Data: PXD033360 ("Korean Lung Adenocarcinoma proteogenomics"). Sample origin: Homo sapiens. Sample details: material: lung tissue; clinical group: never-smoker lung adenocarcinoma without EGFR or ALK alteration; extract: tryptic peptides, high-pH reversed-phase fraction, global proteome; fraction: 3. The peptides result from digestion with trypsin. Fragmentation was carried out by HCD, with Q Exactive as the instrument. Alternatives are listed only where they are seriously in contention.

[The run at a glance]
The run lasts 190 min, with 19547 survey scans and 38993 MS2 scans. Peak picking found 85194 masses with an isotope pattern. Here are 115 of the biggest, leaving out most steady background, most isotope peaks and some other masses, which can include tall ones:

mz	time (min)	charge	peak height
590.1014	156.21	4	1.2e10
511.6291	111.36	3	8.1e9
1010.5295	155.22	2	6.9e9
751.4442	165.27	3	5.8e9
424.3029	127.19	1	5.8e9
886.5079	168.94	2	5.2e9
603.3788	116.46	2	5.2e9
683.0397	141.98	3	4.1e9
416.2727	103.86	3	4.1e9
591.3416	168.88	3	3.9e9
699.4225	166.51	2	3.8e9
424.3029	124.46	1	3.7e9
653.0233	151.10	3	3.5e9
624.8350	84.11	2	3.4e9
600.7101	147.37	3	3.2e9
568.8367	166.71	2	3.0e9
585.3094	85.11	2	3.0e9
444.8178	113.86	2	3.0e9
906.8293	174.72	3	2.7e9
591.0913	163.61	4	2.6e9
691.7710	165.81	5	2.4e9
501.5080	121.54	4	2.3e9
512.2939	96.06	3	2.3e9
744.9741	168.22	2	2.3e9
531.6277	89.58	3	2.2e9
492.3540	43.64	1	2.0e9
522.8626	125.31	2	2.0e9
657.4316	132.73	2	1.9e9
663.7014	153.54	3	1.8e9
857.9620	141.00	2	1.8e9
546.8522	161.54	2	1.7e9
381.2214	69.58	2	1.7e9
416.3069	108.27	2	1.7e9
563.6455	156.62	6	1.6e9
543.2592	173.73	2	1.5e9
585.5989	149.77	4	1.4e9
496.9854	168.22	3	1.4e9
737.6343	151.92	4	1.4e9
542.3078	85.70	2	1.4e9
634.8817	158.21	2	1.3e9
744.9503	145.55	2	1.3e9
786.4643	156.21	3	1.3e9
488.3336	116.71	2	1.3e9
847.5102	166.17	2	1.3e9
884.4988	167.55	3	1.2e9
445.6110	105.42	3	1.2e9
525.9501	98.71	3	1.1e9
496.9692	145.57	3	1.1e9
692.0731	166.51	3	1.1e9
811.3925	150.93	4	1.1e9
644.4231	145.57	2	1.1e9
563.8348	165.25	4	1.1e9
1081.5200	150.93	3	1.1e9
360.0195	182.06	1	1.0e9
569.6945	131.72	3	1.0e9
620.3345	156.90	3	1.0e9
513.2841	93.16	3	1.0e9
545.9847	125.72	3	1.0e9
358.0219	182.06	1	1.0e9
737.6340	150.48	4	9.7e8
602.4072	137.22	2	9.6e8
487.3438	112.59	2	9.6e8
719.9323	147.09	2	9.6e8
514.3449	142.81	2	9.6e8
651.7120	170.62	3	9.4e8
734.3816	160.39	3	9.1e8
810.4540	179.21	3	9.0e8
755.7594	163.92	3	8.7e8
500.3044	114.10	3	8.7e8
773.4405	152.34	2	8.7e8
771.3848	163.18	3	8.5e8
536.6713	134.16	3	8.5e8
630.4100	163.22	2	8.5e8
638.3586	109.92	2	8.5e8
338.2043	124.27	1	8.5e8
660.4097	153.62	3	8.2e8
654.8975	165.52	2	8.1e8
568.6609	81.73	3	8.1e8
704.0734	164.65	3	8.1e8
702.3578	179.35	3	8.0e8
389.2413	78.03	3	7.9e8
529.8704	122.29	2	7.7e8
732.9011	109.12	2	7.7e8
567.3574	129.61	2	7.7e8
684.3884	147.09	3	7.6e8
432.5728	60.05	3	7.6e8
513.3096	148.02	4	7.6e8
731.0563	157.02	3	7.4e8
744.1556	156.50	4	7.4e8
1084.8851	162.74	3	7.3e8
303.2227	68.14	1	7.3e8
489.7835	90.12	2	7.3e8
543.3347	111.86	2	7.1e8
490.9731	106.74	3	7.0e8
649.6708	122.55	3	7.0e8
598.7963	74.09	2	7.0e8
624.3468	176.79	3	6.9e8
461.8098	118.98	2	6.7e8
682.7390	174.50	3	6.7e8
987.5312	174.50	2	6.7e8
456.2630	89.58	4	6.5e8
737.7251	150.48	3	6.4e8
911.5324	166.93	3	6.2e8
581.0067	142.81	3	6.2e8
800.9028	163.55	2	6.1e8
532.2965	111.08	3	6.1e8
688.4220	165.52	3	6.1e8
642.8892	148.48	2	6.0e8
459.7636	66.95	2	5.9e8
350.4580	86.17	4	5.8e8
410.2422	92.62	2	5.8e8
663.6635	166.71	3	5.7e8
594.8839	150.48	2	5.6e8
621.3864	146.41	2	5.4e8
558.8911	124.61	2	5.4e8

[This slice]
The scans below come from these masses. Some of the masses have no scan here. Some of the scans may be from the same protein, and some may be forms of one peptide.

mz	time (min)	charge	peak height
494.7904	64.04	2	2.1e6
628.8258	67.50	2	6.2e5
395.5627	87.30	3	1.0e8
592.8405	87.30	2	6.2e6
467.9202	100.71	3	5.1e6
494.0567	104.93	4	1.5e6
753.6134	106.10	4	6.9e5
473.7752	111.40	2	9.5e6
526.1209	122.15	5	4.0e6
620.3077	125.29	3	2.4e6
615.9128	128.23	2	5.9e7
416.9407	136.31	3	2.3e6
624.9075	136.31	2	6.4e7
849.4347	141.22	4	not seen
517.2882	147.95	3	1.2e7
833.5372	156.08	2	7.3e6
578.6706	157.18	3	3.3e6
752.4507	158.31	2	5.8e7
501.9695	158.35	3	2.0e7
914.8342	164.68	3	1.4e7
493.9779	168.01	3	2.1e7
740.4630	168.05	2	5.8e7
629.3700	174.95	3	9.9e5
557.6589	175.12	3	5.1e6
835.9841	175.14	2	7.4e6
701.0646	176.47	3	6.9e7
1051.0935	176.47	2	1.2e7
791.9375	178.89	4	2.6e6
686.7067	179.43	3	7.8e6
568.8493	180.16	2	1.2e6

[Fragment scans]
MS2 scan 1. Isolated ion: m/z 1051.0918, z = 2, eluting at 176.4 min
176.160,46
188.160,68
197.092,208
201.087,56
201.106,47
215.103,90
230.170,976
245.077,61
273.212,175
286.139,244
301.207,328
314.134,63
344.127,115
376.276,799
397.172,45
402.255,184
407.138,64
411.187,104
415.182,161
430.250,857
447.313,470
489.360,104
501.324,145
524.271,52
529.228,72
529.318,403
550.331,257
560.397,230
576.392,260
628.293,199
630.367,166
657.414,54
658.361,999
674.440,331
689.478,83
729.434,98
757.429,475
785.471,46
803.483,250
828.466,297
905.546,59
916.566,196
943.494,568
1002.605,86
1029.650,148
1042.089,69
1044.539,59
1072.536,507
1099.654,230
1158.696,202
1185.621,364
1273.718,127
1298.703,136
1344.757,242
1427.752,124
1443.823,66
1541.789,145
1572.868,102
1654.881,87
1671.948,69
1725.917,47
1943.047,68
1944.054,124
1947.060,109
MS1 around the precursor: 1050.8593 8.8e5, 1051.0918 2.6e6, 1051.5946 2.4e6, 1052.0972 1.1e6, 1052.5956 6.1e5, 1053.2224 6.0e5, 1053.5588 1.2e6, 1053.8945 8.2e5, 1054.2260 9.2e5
Labelled peaks: 376.28 = y1 +K(tmt), 447.31 = y2 +A, 560.40 = y3 +L, 674.44 = y4 +N, 803.48 = y5 +E, 916.57 = y6 +L, 1029.65 = y7 +L, 1158.70 = y8 +E, 1273.72 = y9 +D, 1344.76 = y10 +A, 1443.82 = y11 +V, 1572.87 = y12 +E, 1671.95 = y13 +V, 301.21 = b1 +(tmt)-A, 430.25 = b2 +E, 529.32 = b3 +V, 658.36 = b4 +E, 757.43 = b5 +V, 828.47 = b6 +A, 943.49 = b7 +D, 1072.54 = b8 +E, 1185.62 = b9 +L, 1298.70 = b10 +L, 1427.75 = b11 +E, 1541.79 = b12 +N, 1654.88 = b13 +L, 1725.92 = b14 +A, 657.41 = y4-17, 785.47 = y5-18, 273.21 = a1, 402.26 = a2, 501.32 = a3, 630.37 = a4, 729.43 = a5, 1044.54 = a8, 1042.09 = prec-18(2+), 245.08 = internal DE, 286.14 = internal VAD, 415.18 = internal EVAD, 230.17 = whole tag
Best hit: (tmt)-AEVEVADELLENLAK(tmt) [very high, 99%]
Protein: Golgi to ER traffic protein 4 homolog (GET4, Q7L5D6)

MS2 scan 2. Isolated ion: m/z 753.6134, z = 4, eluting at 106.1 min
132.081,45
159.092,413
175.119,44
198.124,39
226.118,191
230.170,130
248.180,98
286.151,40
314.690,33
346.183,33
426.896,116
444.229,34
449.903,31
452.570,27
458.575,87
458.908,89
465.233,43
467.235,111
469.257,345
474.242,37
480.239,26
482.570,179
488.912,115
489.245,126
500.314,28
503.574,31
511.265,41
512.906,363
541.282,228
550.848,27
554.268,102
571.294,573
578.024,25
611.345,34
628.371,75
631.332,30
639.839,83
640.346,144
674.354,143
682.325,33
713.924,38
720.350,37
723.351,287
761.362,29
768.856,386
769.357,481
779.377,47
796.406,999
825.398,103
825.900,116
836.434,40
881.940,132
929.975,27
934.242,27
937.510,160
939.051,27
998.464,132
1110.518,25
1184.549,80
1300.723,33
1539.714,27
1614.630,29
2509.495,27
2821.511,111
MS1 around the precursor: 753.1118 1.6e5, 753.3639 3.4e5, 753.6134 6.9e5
Labelled peaks: 175.12 = y1 +R, 346.18 = y3 +NG, 474.24 = y4 +Q, 571.29 = y5 +P, 286.15 = y5(2+), 796.41 = y7 +PQ, 998.46 = y9 +SD, 1184.55 = y10 +W, 500.31 = b2 +(tmt)-NR, 628.37 = b3 +Q, 314.69 = b3(2+), 937.51 = b6 +PPD, 469.26 = b6(2+), 541.28 = b8(2+) +SG, 554.27 = y5-17, 682.33 = y6-17, 779.38 = y7-17, 611.35 = b3-17, 198.12 = internal QP-28, 226.12 = internal QP, 159.09 = W immonium, 230.17 = whole tag
Best hit: (tmt)-NRQPPDSGPM(ox)C(cam)DLLWSDPQPQNGR isolated at M+1 [moderate, 80%] / (tmt)-NRQPPDSGP(ox)MC(cam)DLLWSDPQPQNGR isolated at M+1 [very low, 10%]
Protein: Serine/threonine-protein phosphatase 5 (PPP5C, P53041)

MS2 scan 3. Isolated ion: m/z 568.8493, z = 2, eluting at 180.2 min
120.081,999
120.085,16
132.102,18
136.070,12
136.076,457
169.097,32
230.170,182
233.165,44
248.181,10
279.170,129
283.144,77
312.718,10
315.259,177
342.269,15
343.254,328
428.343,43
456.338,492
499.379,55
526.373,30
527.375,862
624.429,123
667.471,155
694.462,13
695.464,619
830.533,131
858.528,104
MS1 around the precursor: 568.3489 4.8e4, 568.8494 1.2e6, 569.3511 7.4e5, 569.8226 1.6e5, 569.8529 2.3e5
Labelled peaks: 132.10 = y1 +I, 279.17 = y2 +F, 343.25 = b1 +(tmt)-I, 456.34 = b2 +L, 527.38 = b3 +A, 624.43 = b4 +P, 695.46 = b5 +A, 858.53 = b6 +Y, 315.26 = a1, 428.34 = a2, 499.38 = a3, 667.47 = a5, 830.53 = a6, 169.10 = internal AP, 120.08 = F immonium, 136.08 = Y immonium, 230.17 = whole tag
Best hit: (tmt)-ILAPAYFI [high, 90%] / (tmt)-LLAPAYFL [very low, 5%]
Protein: Acid ceramidase (ASAH1, Q13510) (or a close relative)

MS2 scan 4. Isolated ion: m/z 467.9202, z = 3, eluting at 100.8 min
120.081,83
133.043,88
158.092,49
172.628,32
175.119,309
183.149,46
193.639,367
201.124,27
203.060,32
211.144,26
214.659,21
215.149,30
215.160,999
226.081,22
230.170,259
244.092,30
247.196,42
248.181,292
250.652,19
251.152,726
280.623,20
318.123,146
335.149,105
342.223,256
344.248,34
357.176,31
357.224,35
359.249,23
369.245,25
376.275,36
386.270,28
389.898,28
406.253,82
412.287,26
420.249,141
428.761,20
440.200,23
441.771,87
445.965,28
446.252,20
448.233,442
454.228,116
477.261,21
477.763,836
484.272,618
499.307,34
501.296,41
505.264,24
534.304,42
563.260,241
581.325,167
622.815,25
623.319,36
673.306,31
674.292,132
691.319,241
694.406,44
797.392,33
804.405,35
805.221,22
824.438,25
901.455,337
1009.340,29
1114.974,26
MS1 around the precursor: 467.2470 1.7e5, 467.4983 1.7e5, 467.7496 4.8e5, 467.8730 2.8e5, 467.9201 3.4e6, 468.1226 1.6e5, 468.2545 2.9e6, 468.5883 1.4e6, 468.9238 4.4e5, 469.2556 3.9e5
Labelled peaks: 175.12 = y1 +R, 335.15 = y2 +C(cam), 448.23 = y3 +I, 563.26 = y4 +D, 691.32 = y5 +Q, 804.41 = y6 +L, 901.46 = y7 +P, 386.27 = b1 +(tmt)-R, 193.64 = b1(2+), 501.30 = b2 +D, 251.15 = b2(2+), 420.25 = b5(2+) +PLQ, 477.76 = b6(2+) +D, 534.30 = b7(2+) +I, 158.09 = y1-17, 318.12 = y2-17, 673.31 = y5-18, 674.29 = y5-17, 484.27 = b2-17, 581.33 = b3-17, 694.41 = b4-17, 183.15 = internal PL-28, 211.14 = internal PL, 244.09 = internal QD, 357.18 = internal LQD, 454.23 = internal DPLQ, 133.04 = C(cam) immonium, 230.17 = whole tag
Best hit: (tmt)-RDPLQDIC(cam)R [very high, 99%]
Protein: Glucose 1,6-bisphosphate synthase (PGM2L1, Q6PCE3)

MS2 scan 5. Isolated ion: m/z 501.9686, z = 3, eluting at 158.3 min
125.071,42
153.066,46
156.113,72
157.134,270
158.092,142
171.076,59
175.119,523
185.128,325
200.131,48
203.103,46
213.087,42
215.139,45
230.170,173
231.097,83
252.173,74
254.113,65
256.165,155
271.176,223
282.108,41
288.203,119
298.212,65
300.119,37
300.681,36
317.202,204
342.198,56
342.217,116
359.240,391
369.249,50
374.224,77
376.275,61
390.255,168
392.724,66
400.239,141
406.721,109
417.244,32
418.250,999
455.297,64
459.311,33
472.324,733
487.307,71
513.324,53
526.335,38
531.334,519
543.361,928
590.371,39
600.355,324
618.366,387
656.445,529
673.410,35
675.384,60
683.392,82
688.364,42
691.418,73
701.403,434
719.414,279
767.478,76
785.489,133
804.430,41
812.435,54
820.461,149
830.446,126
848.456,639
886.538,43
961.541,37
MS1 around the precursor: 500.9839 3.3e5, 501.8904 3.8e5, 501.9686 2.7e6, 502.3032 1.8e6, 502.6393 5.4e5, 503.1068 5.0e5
Labelled peaks: 175.12 = y1 +R, 288.20 = y2 +L, 359.24 = y3 +A, 472.32 = y4 +L, 543.36 = y5 +A, 656.45 = y6 +L, 785.49 = y7 +E, 886.54 = y8 +T, 317.20 = b1 +(tmt)-S, 418.25 = b2 +T, 531.33 = b3 +I, 618.37 = b4 +S, 719.41 = b5 +T, 848.46 = b6 +E, 961.54 = b7 +L, 158.09 = y1-17, 271.18 = y2-17, 342.22 = y3-17, 455.30 = y4-17, 526.34 = y5-17, 767.48 = y7-18, 400.24 = b2-18, 513.32 = b3-18, 600.36 = b4-18, 701.40 = b5-18, 830.45 = b6-18, 390.26 = a2, 590.37 = a4, 691.42 = a5, 820.46 = a6, 157.13 = internal LA-28, 185.13 = internal LA, 203.10 = internal TE-28, 213.09 = internal TE-18, 215.14 = internal TI, 231.10 = internal TE, 256.17 = internal ALA, 298.21 = internal LAL, 369.25 = internal LALA, 230.17 = whole tag
Best hit: (tmt)-STISTELALALR [very high, 99%]
Protein: Cytosolic Fe-S cluster assembly factor NUBP2 (NUBP2, Q9Y5Y2)

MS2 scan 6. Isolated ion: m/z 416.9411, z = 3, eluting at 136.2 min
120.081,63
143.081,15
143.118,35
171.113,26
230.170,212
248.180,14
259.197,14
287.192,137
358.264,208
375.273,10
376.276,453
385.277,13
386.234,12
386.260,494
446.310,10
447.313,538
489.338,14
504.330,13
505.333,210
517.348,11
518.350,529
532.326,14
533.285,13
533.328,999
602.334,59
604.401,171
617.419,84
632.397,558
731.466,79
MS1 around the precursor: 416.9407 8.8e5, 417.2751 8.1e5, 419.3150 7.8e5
Labelled peaks: 376.28 = y1 +K(tmt), 447.31 = y2 +A, 518.35 = y3 +A, 617.42 = y4 +V, 287.19 = b1 +(tmt)-G, 386.26 = b2 +V, 533.33 = b3 +F, 632.40 = b4 +V, 731.47 = b5 +V, 259.20 = a1, 358.26 = a2, 505.33 = a3, 604.40 = a4, 143.08 = internal AA, 143.12 = internal VA-28, 171.11 = internal VA, 120.08 = F immonium, 230.17 = whole tag
Best hit: (tmt)-GVFVVAAK(tmt) [very high, 99%]
Protein: 3-ketoacyl-CoA thiolase, mitochondrial (ACAA2, P42765)

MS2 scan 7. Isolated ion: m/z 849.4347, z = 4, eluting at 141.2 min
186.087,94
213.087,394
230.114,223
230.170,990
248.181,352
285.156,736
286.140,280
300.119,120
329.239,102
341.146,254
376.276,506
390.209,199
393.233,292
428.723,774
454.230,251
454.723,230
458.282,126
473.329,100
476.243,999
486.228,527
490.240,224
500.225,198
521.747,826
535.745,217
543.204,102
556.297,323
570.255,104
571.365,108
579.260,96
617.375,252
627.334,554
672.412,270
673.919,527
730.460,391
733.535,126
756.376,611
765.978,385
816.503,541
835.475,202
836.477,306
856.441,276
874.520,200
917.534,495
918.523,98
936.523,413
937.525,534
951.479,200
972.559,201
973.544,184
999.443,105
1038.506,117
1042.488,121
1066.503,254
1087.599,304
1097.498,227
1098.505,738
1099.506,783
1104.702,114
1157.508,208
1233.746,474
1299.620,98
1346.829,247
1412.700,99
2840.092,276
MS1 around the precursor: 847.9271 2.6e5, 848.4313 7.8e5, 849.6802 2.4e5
Labelled peaks: 376.28 = y1 +K(tmt), 733.54 = y2 +K(tmt), 1104.70 = y5 +EEL, 1233.75 = y6 +E, 617.38 = y6(2+), 1346.83 = y7 +L, 673.92 = y7(2+), 730.46 = y8(2+) +L, 765.98 = y9(2+) +A, 816.50 = y10(2+) +T, 917.53 = y12(2+) +SD, 1087.60 = y15(2+) +PDQ, 393.23 = b1 +(tmt)-Y, 556.30 = b2 +Y, 627.33 = b3 +A, 756.38 = b4 +E, 972.56 = y13-18(2+), 999.44 = b6-64, 1157.51 = b8-64, 300.12 = internal SPD, 341.15 = internal PDQ, 543.20 = internal PDQSD, 230.17 = whole tag
Best hit: (tmt)-YYAEM(ox)C(cam)ASPDQSDTALLEEELK(tmt)K(tmt) [high, 90%]
Protein: Glucose 1,6-bisphosphate synthase (PGM2L1, Q6PCE3)

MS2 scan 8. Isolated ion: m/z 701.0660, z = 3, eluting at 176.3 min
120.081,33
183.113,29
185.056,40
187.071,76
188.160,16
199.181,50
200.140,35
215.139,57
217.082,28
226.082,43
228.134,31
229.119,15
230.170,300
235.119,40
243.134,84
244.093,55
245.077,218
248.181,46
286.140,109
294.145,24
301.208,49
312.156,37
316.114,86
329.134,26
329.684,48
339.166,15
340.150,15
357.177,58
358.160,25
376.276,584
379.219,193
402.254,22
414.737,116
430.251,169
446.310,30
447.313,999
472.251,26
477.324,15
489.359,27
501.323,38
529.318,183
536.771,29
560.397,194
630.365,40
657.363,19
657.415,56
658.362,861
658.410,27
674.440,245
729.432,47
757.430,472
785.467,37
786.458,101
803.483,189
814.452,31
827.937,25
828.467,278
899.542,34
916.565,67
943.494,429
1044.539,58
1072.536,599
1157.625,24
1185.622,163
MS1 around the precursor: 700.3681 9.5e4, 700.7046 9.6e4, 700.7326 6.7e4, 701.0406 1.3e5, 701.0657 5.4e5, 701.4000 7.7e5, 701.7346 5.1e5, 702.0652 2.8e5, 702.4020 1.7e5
Same neutral mass as scan 1, in a different charge state and at about the same time. The peaks in common include that scan's b8, b9, y1, y2, y3, y4, y5 and y6.
Labelled peaks: 376.28 = y1 +K(tmt), 447.31 = y2 +A, 560.40 = y3 +L, 674.44 = y4 +N, 803.48 = y5 +E, 916.57 = y6 +L, 301.21 = b1 +(tmt)-A, 430.25 = b2 +E, 529.32 = b3 +V, 658.36 = b4 +E, 757.43 = b5 +V, 828.47 = b6 +A, 943.49 = b7 +D, 1072.54 = b8 +E, 1185.62 = b9 +L, 657.42 = y4-17, 785.47 = y5-18, 786.46 = y5-17, 899.54 = y6-17, 402.25 = a2, 501.32 = a3, 630.37 = a4, 729.43 = a5, 1044.54 = a8, 1157.63 = a9, 187.07 = internal AD, 200.14 = internal NL-28, 215.14 = internal EL-28, 217.08 = internal DE-28, 226.08 = internal EN-18, 228.13 = internal NL, 229.12 = internal EV, 243.13 = internal EL, 244.09 = internal EN, 245.08 = internal DE, 286.14 = internal VAD, 316.11 = internal ADE, 339.17 = internal LEN-18, 340.15 = internal EVE-18, 357.18 = internal LEN, 358.16 = internal EVE, 230.17 = whole tag
Best hit: (tmt)-AEVEVADELLENLAK(tmt) [very high, 99%]
Protein: Golgi to ER traffic protein 4 homolog (GET4, Q7L5D6)

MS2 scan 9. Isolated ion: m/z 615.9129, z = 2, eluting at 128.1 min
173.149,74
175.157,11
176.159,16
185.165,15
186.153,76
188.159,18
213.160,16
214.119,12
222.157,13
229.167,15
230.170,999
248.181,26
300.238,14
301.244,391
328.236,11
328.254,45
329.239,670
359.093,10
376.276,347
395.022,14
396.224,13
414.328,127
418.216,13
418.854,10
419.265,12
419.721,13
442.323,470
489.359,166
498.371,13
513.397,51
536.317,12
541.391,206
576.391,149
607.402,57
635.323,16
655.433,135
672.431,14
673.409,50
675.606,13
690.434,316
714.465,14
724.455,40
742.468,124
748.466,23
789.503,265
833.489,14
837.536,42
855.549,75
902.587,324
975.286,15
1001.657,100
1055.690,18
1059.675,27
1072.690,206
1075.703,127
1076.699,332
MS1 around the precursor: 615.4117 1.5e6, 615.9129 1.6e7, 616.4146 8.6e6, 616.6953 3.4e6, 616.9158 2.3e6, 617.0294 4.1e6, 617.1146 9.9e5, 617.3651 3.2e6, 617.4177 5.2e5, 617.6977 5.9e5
Labelled peaks: 376.28 = y1 +K(tmt), 489.36 = y2 +L, 576.39 = y3 +S, 690.43 = y4 +N, 789.50 = y5 +V, 902.59 = y6 +I, 329.24 = b1 +(tmt)-V, 442.32 = b2 +I, 541.39 = b3 +V, 655.43 = b4 +N, 742.47 = b5 +S, 855.55 = b6 +L, 673.41 = y4-17, 724.46 = b5-18, 837.54 = b6-18, 301.24 = a1, 414.33 = a2, 513.40 = a3, 607.40 = prec-17(2+), 185.17 = internal IV-28, 213.16 = internal IV, 214.12 = internal VN, 230.17 = whole tag
Best hit: (tmt)-VIVNSLK(tmt) [very high, 99%]
Protein: Acid ceramidase (ASAH1, Q13510)

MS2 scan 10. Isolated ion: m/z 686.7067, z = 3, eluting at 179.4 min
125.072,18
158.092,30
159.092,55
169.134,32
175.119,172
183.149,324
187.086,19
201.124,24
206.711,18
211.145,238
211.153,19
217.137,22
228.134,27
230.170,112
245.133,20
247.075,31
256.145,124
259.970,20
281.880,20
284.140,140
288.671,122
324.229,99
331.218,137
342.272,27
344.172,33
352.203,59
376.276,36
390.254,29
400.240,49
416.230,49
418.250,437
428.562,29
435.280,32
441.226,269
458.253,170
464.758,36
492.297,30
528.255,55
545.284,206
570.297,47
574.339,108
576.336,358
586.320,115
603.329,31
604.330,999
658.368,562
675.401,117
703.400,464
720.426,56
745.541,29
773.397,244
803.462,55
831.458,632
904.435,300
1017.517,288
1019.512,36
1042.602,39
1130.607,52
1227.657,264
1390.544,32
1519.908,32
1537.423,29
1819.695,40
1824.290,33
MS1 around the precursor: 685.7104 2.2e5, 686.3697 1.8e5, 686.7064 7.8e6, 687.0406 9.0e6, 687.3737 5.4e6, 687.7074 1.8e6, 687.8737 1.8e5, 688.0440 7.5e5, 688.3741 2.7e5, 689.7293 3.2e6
Labelled peaks: 175.12 = y1 +R, 458.25 = y3 +PW, 545.28 = y4 +S, 658.37 = y5 +L, 773.40 = y6 +D, 904.44 = y7 +M, 1017.52 = y8 +L, 1130.61 = y9 +L, 1227.66 = y10 +P, 331.22 = b1 +(tmt)-T, 418.25 = b2 +S, 604.33 = b3 +W, 703.40 = b4 +V, 831.46 = b5 +Q, 158.09 = y1-17, 344.17 = y2-17, 441.23 = y3-17, 528.26 = y4-17, 400.24 = b2-18, 586.32 = b3-18, 390.25 = a2, 576.34 = a3, 675.40 = a4, 803.46 = a5, 183.15 = internal PL-28, 201.12 = internal LS, 211.15 = internal PL, 217.14 = internal LM-28, 228.13 = internal VQ, 245.13 = internal LM, 247.08 = internal MD, 256.15 = internal PW-28, 284.14 = internal PW, 324.23 = internal PLL, 570.30 = internal PLLMD, 159.09 = W immonium, 230.17 = whole tag
Best hit: (tmt)-TSWVQPLLMDLSPWR [very high, 99%]
Protein: Vitamin K-dependent gamma-carboxylase (GGCX, P38435)

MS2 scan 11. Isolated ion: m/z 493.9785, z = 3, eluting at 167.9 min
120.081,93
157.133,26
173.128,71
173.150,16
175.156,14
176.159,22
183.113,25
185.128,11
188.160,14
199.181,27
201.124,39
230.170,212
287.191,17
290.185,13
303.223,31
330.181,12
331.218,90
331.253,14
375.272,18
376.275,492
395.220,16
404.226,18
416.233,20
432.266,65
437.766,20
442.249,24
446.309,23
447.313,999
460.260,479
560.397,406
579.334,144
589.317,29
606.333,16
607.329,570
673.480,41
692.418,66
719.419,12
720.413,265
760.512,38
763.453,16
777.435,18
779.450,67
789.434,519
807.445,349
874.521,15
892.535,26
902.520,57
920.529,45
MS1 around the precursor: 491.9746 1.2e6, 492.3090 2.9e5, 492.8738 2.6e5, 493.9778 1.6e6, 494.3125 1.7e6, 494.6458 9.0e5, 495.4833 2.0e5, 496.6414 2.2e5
Labelled peaks: 376.28 = y1 +K(tmt), 447.31 = y2 +A, 560.40 = y3 +L, 673.48 = y4 +L, 760.51 = y5 +S, 331.22 = b1 +(tmt)-T, 460.26 = b2 +E, 607.33 = b3 +F, 720.41 = b4 +L, 807.45 = b5 +S, 920.53 = b6 +L, 442.25 = b2-18, 589.32 = b3-18, 789.43 = b5-18, 902.52 = b6-18, 303.22 = a1, 432.27 = a2, 579.33 = a3, 692.42 = a4, 779.45 = a5, 892.54 = a6, 157.13 = internal LA-28, 173.13 = internal LS-28, 183.11 = internal LS-18, 185.13 = internal LA, 201.12 = internal LS, 120.08 = F immonium, 230.17 = whole tag
Best hit: (tmt)-TEFLSLLAK(tmt) [very high, 99%]
Protein: Unconventional myosin-Ie (MYO1E, Q12965)

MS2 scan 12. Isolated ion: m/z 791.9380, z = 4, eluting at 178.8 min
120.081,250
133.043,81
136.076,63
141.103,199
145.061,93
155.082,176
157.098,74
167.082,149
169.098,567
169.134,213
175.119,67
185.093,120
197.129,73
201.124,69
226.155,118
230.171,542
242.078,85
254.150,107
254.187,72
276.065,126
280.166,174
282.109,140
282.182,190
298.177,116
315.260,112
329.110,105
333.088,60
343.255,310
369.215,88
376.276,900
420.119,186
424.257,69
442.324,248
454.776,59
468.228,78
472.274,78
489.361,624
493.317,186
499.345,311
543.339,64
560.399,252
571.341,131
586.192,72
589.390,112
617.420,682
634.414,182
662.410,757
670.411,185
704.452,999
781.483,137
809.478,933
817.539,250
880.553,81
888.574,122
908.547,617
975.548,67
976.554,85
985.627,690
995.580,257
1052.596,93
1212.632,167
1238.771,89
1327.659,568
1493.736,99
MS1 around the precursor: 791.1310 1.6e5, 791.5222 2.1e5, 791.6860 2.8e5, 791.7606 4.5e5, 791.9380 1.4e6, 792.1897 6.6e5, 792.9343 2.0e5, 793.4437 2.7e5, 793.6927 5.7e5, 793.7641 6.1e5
Labelled peaks: 376.28 = y1 +K(tmt), 489.36 = y2 +L, 560.40 = y3 +A, 617.42 = y4 +G, 704.45 = y5 +S, 817.54 = y6 +I, 888.57 = y7 +A, 985.63 = y8 +P, 493.32 = y8(2+), 1238.77 = y11 +GPV, 976.55 = y18(2+), 343.26 = b1 +(tmt)-I, 442.32 = b2 +V, 499.35 = b3 +G, 662.41 = b4 +Y, 809.48 = b5 +F, 908.55 = b6 +V, 995.58 = b7 +S, 1052.60 = b8 +G, 1212.63 = b9 +C(cam), 1327.66 = b10 +D, 1493.74 = b12-18, 315.26 = a1, 634.41 = a4, 781.48 = a5, 880.55 = a6, 141.10 = internal PA-28, 145.06 = internal SG, 155.08 = internal GP, 157.10 = internal VG, 167.08 = internal PS-18, 169.10 = internal PA, 169.13 = internal PV-28, 185.09 = internal PS, 197.13 = internal PV, 201.12 = internal SI, 254.15 = internal GPV, 276.07 = internal C(cam)D, 280.17 = internal PSI-18, 282.18 = internal PAI, 298.18 = internal PSI, 333.09 = internal GC(cam)D, 369.22 = internal PAIS, 420.12 = internal SGC(cam)D, 120.08 = F immonium, 133.04 = C(cam) immonium, 136.08 = Y immonium, 230.17 = whole tag
Best hit: (tmt)-IVGYFVSGC(cam)DPSIMGIGPVPAISGALK(tmt) isolated at M+1 [very high, 99%]
Protein: 3-ketoacyl-CoA thiolase, mitochondrial (ACAA2, P42765)

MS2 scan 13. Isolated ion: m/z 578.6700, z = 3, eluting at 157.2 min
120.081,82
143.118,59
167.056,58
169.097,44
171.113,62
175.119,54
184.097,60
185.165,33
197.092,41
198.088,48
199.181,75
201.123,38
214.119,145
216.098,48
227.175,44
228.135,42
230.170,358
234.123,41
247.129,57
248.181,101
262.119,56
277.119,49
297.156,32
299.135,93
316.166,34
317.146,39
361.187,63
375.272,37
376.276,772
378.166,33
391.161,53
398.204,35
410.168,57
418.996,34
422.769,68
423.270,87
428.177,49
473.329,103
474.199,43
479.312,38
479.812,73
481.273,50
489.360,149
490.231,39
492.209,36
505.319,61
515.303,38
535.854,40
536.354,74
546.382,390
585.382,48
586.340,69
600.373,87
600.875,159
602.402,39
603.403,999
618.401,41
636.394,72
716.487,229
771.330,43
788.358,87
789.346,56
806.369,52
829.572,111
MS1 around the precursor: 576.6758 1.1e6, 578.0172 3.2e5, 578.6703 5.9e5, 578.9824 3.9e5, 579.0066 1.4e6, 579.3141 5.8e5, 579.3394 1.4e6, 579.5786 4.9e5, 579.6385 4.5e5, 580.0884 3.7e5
Labelled peaks: 376.28 = y1 +K(tmt), 489.36 = y2 +L, 546.38 = y3 +G, 603.40 = y4 +G, 716.49 = y5 +L, 829.57 = y6 +L, 214.12 = b2 +VN, 361.19 = b3 +F, 490.23 = b4 +E, 806.37 = b7 +TNT, 197.09 = b2-17, 788.36 = b7-18, 789.35 = b7-17, 143.12 = internal LG-28, 171.11 = internal LG, 198.09 = internal TN-18, 199.18 = internal LL-28, 201.12 = internal TV, 216.10 = internal TN, 227.18 = internal LL, 228.14 = internal LGG, 234.12 = internal NF-28, 262.12 = internal NF, 277.12 = internal FE, 299.14 = internal TNT-18, 317.15 = internal TNT, 378.17 = internal FET, 391.16 = internal NFE, 492.21 = internal NFET, 120.08 = F immonium, 230.17 = whole tag
Best hit: VNFETNTVLLGGLK(tmt) [very high, 99%]
Protein: Glutamine--fructose-6-phosphate aminotransferase [isomerizing] 2 (GFPT2, O94808)

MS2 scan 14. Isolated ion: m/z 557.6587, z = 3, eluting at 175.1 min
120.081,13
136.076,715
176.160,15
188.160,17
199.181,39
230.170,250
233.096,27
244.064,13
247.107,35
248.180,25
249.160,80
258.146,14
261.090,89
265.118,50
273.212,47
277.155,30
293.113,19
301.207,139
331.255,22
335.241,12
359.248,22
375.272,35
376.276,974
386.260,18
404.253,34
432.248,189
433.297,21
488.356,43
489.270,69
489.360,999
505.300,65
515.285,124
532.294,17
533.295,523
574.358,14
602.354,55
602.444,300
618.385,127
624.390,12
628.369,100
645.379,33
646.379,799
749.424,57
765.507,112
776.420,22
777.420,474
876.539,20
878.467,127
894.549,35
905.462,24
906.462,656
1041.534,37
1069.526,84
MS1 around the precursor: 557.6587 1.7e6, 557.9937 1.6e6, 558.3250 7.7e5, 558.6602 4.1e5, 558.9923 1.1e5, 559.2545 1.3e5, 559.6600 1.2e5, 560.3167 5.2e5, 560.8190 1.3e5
Labelled peaks: 376.28 = y1 +K(tmt), 489.36 = y2 +I, 602.44 = y3 +L, 765.51 = y4 +Y, 894.55 = y5 +E, 301.21 = b1 +(tmt)-A, 432.25 = b2 +M, 533.30 = b3 +T, 646.38 = b4 +L, 777.42 = b5 +M, 906.46 = b6 +E, 1069.53 = b7 +Y, 359.25 = y1-17, 876.54 = y5-18, 515.29 = b3-18, 628.37 = b4-18, 273.21 = a1, 404.25 = a2, 505.30 = a3, 618.39 = a4, 749.42 = a5, 878.47 = a6, 1041.53 = a7, 233.10 = internal MT, 249.16 = internal YL-28, 261.09 = internal ME, 265.12 = internal EY-28, 277.16 = internal YL, 293.11 = internal EY, 136.08 = Y immonium, 230.17 = whole tag
Best hit: (tmt)-AMTLMEYLIK(tmt) [very high, 99%]
Protein: Epsin-1 (EPN1, Q9Y6I3)

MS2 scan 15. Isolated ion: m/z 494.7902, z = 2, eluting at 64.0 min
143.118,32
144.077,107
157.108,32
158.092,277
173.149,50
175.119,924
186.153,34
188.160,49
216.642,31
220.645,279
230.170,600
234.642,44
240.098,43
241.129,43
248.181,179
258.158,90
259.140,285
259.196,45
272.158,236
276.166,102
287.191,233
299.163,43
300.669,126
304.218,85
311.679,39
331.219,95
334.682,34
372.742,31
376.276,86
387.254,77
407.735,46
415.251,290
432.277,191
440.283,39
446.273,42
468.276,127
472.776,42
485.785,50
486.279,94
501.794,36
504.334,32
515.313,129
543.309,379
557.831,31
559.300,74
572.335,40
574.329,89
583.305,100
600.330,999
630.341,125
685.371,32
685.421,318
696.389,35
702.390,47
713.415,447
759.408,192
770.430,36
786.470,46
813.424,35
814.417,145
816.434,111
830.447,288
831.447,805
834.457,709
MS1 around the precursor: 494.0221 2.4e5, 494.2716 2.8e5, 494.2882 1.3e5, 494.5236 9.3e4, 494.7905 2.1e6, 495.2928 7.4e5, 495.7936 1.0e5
Labelled peaks: 175.12 = y1 +R, 276.17 = y2 +T, 446.27 = y4 +GL, 574.33 = y5 +Q, 702.39 = y6 +Q, 287.19 = b1 +(tmt)-G, 415.25 = b2 +Q, 543.31 = b3 +Q, 600.33 = b4 +G, 713.42 = b5 +L, 157.11 = y1-18, 158.09 = y1-17, 258.16 = y2-18, 259.14 = y2-17, 583.31 = b4-17, 696.39 = b5-17, 259.20 = a1, 387.25 = a2, 515.31 = a3, 572.34 = a4, 685.42 = a5, 485.79 = prec-18(2+), 486.28 = prec-17(2+), 272.16 = internal GLT, 230.17 = whole tag
Best hit: (tmt)-GQQGLTR [very high, 99%]
Protein: Ribonucleases P/MRP protein subunit POP1 (POP1, Q99575)

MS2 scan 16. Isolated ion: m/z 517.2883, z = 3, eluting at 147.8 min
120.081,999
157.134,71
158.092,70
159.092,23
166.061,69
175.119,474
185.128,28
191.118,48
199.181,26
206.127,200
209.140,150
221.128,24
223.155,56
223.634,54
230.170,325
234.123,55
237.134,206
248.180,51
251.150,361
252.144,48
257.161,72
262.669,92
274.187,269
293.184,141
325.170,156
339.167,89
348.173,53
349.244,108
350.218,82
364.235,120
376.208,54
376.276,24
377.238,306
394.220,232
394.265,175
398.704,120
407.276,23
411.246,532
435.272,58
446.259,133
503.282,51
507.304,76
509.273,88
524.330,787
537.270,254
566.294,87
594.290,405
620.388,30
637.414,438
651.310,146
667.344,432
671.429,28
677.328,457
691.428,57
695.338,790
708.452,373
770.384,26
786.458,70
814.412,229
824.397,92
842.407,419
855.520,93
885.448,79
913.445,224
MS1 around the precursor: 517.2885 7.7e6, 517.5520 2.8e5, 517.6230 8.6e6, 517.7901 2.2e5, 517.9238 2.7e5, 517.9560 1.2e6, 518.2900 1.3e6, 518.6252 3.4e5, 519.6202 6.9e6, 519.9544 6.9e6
Labelled peaks: 175.12 = y1 +R, 274.19 = y2 +V, 411.25 = y3 +H, 206.13 = y3(2+), 524.33 = y4 +L, 262.67 = y4(2+), 637.41 = y5 +I, 708.45 = y6 +A, 855.52 = y7 +F, 377.24 = b1 +(tmt)-F, 537.27 = b2 +C(cam), 594.29 = b3 +G, 695.34 = b4 +T, 842.41 = b5 +F, 913.45 = b6 +A, 158.09 = y1-17, 257.16 = y2-17, 394.22 = y3-17, 620.39 = y5-17, 691.43 = y6-17, 677.33 = b4-18, 824.40 = b5-18, 349.24 = a1, 509.27 = a2, 566.29 = a3, 667.34 = a4, 814.41 = a5, 885.45 = a6, 157.13 = internal AI-28, 185.13 = internal AI, 209.14 = internal HV-28, 223.16 = internal LH-28, 237.13 = internal HV, 251.15 = internal LH, 350.22 = internal LHV, 364.24 = internal ILH, 435.27 = internal AILH, 120.08 = F immonium, 230.17 = whole tag
Best hit: (tmt)-FC(cam)GTFAILHVR [very high, 99%]
Protein: Glucose 1,6-bisphosphate synthase (PGM2L1, Q6PCE3)

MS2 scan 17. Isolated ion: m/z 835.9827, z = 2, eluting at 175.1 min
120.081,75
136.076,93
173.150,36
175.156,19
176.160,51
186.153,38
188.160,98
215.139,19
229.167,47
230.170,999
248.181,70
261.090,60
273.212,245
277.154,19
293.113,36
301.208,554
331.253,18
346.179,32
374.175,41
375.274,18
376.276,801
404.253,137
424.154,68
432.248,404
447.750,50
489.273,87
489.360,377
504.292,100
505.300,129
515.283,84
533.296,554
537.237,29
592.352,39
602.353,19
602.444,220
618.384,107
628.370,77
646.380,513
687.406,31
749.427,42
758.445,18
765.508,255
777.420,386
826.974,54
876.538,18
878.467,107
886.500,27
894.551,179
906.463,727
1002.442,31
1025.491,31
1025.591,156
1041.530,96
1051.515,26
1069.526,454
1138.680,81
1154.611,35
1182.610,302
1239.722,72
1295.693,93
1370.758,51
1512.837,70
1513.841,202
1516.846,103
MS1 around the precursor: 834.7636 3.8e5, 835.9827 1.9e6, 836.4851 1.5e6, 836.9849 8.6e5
Same neutral mass as scan 14, at another charge and at about the same time. The peaks in common include that scan's b5, b6, b7, y1, y2, y3, y4 and y5.
Labelled peaks: 376.28 = y1 +K(tmt), 489.36 = y2 +I, 602.44 = y3 +L, 765.51 = y4 +Y, 894.55 = y5 +E, 1025.59 = y6 +M, 1138.68 = y7 +L, 1239.72 = y8 +T, 1370.76 = y9 +M, 301.21 = b1 +(tmt)-A, 432.25 = b2 +M, 533.30 = b3 +T, 646.38 = b4 +L, 777.42 = b5 +M, 906.46 = b6 +E, 1069.53 = b7 +Y, 1182.61 = b8 +L, 1295.69 = b9 +I, 876.54 = y5-18, 504.29 = y6-18(2+), 515.28 = b3-18, 628.37 = b4-18, 1051.52 = b7-18, 273.21 = a1, 404.25 = a2, 505.30 = a3, 618.38 = a4, 749.43 = a5, 878.47 = a6, 1041.53 = a7, 1154.61 = a8, 826.97 = prec-18(2+), 215.14 = internal TL, 261.09 = internal ME, 277.15 = internal YL, 293.11 = internal EY, 346.18 = internal MTL, 374.18 = internal LME, 424.15 = internal MEY, 537.24 = internal LMEY, 136.08 = Y immonium, 230.17 = whole tag
Best hit: (tmt)-AMTLMEYLIK(tmt) [very high, 99%]
Protein: Epsin-1 (EPN1, Q9Y6I3)

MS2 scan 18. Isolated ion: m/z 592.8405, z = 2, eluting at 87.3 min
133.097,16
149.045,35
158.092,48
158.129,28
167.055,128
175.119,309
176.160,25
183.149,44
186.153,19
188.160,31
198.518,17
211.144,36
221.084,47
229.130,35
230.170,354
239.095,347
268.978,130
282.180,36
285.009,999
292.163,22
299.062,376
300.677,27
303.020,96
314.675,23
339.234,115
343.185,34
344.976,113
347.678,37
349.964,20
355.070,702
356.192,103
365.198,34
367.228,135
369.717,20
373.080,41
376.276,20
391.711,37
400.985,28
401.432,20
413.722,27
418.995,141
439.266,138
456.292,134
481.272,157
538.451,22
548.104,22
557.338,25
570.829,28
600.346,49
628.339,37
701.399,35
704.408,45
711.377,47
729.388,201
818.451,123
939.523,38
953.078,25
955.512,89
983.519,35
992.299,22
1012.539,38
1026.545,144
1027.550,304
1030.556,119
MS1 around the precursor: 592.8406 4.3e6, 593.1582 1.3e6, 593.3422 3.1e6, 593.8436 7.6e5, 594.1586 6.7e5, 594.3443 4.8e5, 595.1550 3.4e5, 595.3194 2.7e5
Labelled peaks: 175.12 = y1 +R, 456.29 = y4 +PLA, 557.34 = y5 +T, 704.41 = y6 +F, 818.45 = y7 +N, 367.23 = b1 +(tmt)-H, 481.27 = b2 +N, 628.34 = b3 +F, 729.39 = b4 +T, 365.20 = b4(2+), 413.72 = b5(2+) +P, 939.52 = b6 +L, 158.09 = y1-17, 229.13 = y2-17, 439.27 = y4-17, 711.38 = b4-18, 356.19 = b4-18(2+), 339.23 = a1, 600.35 = a3, 282.18 = internal PLA, 230.17 = whole tag
Best hit: (tmt)-HNFTPLAR [very high, 99%]
Protein: 3-ketoacyl-CoA thiolase, mitochondrial (ACAA2, P42765)

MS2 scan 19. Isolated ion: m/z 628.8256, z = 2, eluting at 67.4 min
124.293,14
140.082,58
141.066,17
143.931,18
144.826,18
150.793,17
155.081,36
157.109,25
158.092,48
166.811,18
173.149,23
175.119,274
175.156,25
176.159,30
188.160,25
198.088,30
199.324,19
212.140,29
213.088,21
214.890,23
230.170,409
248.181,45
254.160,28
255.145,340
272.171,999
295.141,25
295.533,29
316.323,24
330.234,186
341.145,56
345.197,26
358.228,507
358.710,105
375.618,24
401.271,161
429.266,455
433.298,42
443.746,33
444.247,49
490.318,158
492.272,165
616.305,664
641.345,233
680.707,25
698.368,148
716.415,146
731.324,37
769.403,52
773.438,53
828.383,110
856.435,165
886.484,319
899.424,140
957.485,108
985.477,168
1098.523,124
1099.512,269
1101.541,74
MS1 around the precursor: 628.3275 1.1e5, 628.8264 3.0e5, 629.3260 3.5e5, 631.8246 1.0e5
Labelled peaks: 175.12 = y1 +R, 272.17 = y2 +P, 616.31 = y6, 731.32 = y7 +D, 828.38 = y8 +P, 899.42 = y9 +A, 358.23 = b1 +(tmt)-Q, 429.27 = b2 +A, 641.35 = b4 +PD, 698.37 = b5 +G, 769.40 = b6 +A, 856.44 = b7 +S, 985.48 = b8 +E, 157.11 = y1-18, 158.09 = y1-17, 254.16 = y2-18, 255.15 = y2-17, 330.23 = a1, 401.27 = a2, 957.49 = a8, 213.09 = internal PD, 341.15 = internal APDG, 230.17 = whole tag
Best hit: (tmt)-QAPDGASEPR [very high, 99%]
Protein: Breakpoint cluster region protein (BCR, P11274)

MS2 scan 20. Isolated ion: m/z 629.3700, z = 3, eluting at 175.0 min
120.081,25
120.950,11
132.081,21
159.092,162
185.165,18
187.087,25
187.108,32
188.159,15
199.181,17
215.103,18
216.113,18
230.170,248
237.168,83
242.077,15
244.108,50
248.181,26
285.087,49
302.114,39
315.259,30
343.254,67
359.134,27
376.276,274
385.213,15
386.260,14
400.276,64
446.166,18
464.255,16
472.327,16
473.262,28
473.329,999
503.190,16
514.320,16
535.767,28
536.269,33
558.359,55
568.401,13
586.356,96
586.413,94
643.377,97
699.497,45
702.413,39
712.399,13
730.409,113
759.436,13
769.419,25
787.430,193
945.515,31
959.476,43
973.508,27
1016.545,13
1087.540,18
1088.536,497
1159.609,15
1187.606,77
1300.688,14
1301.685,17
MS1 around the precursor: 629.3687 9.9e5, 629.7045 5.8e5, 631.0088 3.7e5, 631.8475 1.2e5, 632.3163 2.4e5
Labelled peaks: 376.28 = y1 +K(tmt), 473.33 = y2 +P, 237.17 = y2(2+), 586.41 = y3 +L, 699.50 = y4 +L, 343.25 = b1 +(tmt)-L, 400.28 = b2 +G, 586.36 = b3 +W, 643.38 = b4 +G, 730.41 = b5 +S, 787.43 = b6 +G, 973.51 = b7 +W, 1088.54 = b8 +D, 1187.61 = b9 +V, 1300.69 = b10 +L, 568.40 = y3-18, 712.40 = b5-18, 769.42 = b6-18, 315.26 = a1, 558.36 = a3, 702.41 = a5, 759.44 = a6, 945.52 = a7, 1159.61 = a9, 187.11 = internal DV-28, 215.10 = internal DV, 216.11 = internal GW-28, 244.11 = internal GW, 302.11 = internal WD, 359.13 = internal GWD, 446.17 = internal SGWD, 159.09 = W immonium, 230.17 = whole tag, 1301.69 = b10 13C
Best hit: (tmt)-LGWGSGWDVLLPK(tmt) [very high, 99%]
Protein: Ribonucleases P/MRP protein subunit POP1 (POP1, Q99575)

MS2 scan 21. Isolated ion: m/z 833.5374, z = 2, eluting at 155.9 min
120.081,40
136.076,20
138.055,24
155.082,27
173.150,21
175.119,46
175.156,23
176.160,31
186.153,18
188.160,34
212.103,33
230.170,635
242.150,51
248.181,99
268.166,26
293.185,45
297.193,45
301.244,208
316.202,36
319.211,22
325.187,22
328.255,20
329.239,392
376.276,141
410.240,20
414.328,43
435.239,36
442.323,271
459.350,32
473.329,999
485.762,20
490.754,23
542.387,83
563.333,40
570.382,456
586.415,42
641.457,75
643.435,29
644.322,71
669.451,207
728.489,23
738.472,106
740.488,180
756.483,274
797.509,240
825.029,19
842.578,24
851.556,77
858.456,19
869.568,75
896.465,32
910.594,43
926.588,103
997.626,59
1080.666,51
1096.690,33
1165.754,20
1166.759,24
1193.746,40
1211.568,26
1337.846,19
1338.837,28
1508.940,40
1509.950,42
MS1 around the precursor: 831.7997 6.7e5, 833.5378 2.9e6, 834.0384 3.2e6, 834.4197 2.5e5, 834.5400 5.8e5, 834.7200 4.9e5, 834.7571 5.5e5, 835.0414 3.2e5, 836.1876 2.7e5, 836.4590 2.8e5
Labelled peaks: 376.28 = y1 +K(tmt), 473.33 = y2 +P, 586.42 = y3 +L, 643.44 = y4 +G, 740.49 = y5 +P, 797.51 = y6 +G, 910.59 = y7 +I, 997.63 = y8 +S, 1096.69 = y9 +V, 1337.85 = y11 +LQ, 329.24 = b1 +(tmt)-V, 442.32 = b2 +L, 570.38 = b3 +Q, 669.45 = b4 +V, 756.48 = b5 +S, 869.57 = b6 +I, 926.59 = b7 +G, 1080.67 = b9 +PG, 1193.75 = b10 +L, 738.47 = b5-18, 851.56 = b6-18, 301.24 = a1, 414.33 = a2, 542.39 = a3, 641.46 = a4, 728.49 = a5, 1165.75 = a10, 825.03 = prec-17(2+), 155.08 = internal GP, 212.10 = internal GPG, 242.15 = internal LQ, 268.17 = internal IGP, 325.19 = internal IGPG, 230.17 = whole tag, 1166.76 = a10 13C
Best hit: (tmt)-VLQVSIGPGLPK(tmt) [very high, 99%]
Protein: Unconventional myosin-Ie (MYO1E, Q12965)

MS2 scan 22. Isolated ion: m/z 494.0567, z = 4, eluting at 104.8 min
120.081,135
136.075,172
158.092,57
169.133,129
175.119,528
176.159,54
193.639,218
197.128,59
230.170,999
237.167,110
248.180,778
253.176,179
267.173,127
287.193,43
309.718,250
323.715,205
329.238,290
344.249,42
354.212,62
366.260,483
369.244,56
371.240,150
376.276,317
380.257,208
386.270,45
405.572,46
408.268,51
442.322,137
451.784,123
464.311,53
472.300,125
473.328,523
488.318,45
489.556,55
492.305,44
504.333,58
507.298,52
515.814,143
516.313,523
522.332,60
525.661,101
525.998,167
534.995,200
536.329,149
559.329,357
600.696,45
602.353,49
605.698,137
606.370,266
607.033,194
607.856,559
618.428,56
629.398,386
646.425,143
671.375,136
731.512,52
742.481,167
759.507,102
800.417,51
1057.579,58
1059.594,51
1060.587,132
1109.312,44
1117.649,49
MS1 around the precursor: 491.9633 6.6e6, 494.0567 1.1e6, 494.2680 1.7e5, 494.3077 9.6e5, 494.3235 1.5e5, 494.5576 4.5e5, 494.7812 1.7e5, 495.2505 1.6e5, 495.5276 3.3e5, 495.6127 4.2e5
Labelled peaks: 175.12 = y1 +R, 371.24 = y3 +PV, 408.27 = y5(2+) +SK(tmt), 451.78 = y6(2+) +S, 515.81 = y7(2+) +Q, 1117.65 = y8 +S, 559.33 = y8(2+), 607.86 = y9(2+) +P, 405.57 = y9(3+), 386.27 = b1 +(tmt)-R, 193.64 = b1(2+), 267.17 = b2(2+) +F, 646.43 = b3 +L, 323.72 = b3(2+), 759.51 = b4 +L, 380.26 = b4(2+), 472.30 = b6(2+) +PS, 536.33 = b7(2+) +Q, 535.00 = b10(3+) +SSK(tmt), 158.09 = y1-17, 354.21 = y3-17, 507.30 = y7-17(2+), 516.31 = b2-17, 629.40 = b3-17, 742.48 = b4-17, 618.43 = a3, 731.51 = a4, 489.56 = prec-18(4+), 169.13 = internal PV-28, 197.13 = internal PV, 120.08 = F immonium, 230.17 = whole tag
Best hit: (tmt)-RFLLPSQSSK(tmt)PVR [very high, 99%]
Protein: Pleckstrin homology domain-containing family F member 2 (PLEKHF2, Q9H8W4)

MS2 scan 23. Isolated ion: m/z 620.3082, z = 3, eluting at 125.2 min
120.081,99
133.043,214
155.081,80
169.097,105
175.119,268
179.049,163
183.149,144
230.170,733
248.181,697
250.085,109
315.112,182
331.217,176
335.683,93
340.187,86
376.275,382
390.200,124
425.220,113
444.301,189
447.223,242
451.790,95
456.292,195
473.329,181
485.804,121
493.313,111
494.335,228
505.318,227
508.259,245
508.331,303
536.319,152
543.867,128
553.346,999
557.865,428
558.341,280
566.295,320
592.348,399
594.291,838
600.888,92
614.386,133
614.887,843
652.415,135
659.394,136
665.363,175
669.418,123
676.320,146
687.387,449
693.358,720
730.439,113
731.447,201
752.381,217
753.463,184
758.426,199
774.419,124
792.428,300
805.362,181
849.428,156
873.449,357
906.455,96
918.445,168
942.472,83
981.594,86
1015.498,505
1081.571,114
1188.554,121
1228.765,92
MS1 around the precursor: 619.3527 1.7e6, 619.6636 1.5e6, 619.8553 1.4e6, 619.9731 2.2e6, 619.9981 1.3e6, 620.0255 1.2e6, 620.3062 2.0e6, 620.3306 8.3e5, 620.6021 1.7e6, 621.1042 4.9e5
Labelled peaks: 376.28 = y1 +K(tmt), 505.32 = y2 +E, 592.35 = y3 +S, 752.38 = y4 +C(cam), 849.43 = y5 +P, 425.22 = y5(2+), 906.46 = y6 +G, 390.20 = b1 +(tmt)-C(cam), 447.22 = b2 +G, 594.29 = b3 +F, 693.36 = b4 +V, 792.43 = b5 +V, 774.42 = b5-18, 566.30 = a3, 665.36 = a4, 315.11 = internal C(cam)GP, 120.08 = F immonium, 133.04 = C(cam) immonium, 230.17 = whole tag
Best hit: (tmt)-C(cam)GFVVC(cam)GPC(cam)SEK(tmt) isolated at M+1 [very high, 99%]
Protein: Pleckstrin homology domain-containing family F member 2 (PLEKHF2, Q9H8W4)

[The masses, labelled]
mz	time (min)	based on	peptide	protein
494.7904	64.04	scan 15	(tmt)-GQQGLTR	POP1
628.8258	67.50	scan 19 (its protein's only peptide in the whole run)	(tmt)-QAPDGASEPR	BCR (rests on one peptide)
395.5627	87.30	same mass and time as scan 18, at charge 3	(tmt)-HNFTPLAR	ACAA2
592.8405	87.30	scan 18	(tmt)-HNFTPLAR	ACAA2
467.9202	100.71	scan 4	(tmt)-RDPLQDIC(cam)R	PGM2L1
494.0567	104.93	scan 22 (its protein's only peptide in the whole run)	(tmt)-RFLLPSQSSK(tmt)PVR	PLEKHF2 (rests on one peptide)
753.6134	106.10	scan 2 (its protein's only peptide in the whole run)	(tmt)-NRQPPDSGPM(ox)C(cam)DLLWSDPQPQNGR isolated at M+1 (site uncertain)	PPP5C (rests on one peptide)
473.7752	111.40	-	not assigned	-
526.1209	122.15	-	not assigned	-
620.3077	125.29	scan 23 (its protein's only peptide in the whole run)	(tmt)-C(cam)GFVVC(cam)GPC(cam)SEK(tmt) isolated at M+1	PLEKHF2 (rests on one peptide)
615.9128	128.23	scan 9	(tmt)-VIVNSLK(tmt)	ASAH1
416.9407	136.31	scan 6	(tmt)-GVFVVAAK(tmt)	ACAA2
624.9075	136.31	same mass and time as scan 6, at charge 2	(tmt)-GVFVVAAK(tmt)	ACAA2
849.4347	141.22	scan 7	(tmt)-YYAEM(ox)C(cam)ASPDQSDTALLEEELK(tmt)K(tmt)	PGM2L1
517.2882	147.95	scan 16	(tmt)-FC(cam)GTFAILHVR	PGM2L1
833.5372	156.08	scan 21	(tmt)-VLQVSIGPGLPK(tmt)	MYO1E
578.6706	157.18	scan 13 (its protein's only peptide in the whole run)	VNFETNTVLLGGLK(tmt)	GFPT2 (rests on one peptide)
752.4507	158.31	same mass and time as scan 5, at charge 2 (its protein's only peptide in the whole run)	(tmt)-STISTELALALR	NUBP2 (rests on one peptide)
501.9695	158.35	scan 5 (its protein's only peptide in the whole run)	(tmt)-STISTELALALR	NUBP2 (rests on one peptide)
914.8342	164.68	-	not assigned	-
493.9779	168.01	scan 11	(tmt)-TEFLSLLAK(tmt)	MYO1E
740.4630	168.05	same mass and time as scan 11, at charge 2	(tmt)-TEFLSLLAK(tmt)	MYO1E
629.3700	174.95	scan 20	(tmt)-LGWGSGWDVLLPK(tmt)	POP1
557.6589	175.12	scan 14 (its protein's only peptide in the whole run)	(tmt)-AMTLMEYLIK(tmt)	EPN1 (rests on one peptide)
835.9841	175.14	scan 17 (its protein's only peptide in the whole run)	(tmt)-AMTLMEYLIK(tmt)	EPN1 (rests on one peptide)
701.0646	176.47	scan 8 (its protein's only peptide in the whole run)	(tmt)-AEVEVADELLENLAK(tmt)	GET4 (rests on one peptide)
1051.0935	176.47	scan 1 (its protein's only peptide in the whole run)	(tmt)-AEVEVADELLENLAK(tmt)	GET4 (rests on one peptide)
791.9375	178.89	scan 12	(tmt)-IVGYFVSGC(cam)DPSIMGIGPVPAISGALK(tmt) isolated at M+1	ACAA2
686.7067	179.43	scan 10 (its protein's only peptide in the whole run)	(tmt)-TSWVQPLLMDLSPWR	GGCX (rests on one peptide)
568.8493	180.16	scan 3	(tmt)-ILAPAYFI	ASAH1 (or a close relative)

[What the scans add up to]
- Scans 3 and 9: 2 peptides of Acid ceramidase (ASAH1, Q13510). These scans cover residues 75-81 and 275-282 of its 395 residues. 1 of the peptides could also come from a close relative.
- Scans 4, 7 and 16: 3 peptides of Glucose 1,6-bisphosphate synthase (PGM2L1, Q6PCE3). These scans cover residues 229-237, 519-529 and 578-600 of its 622 residues.
- Scans 6, 12 and 18: 3 peptides of 3-ketoacyl-CoA thiolase, mitochondrial (ACAA2, P42765). These scans cover residues 6-13 and 271-305 of its 397 residues.
- Scans 11 and 21: 2 peptides of Unconventional myosin-Ie (MYO1E, Q12965). These scans cover residues 851-859 and 915-926 of its 1108 residues.
- Scans 15 and 20: 2 peptides of Ribonucleases P/MRP protein subunit POP1 (POP1, Q99575). These scans cover residues 612-624 and 836-842 of its 1024 residues.
- Scans 22 and 23: 2 peptides of Pleckstrin homology domain-containing family F member 2 (PLEKHF2, Q9H8W4). These scans cover residues 178-202 of its 249 residues.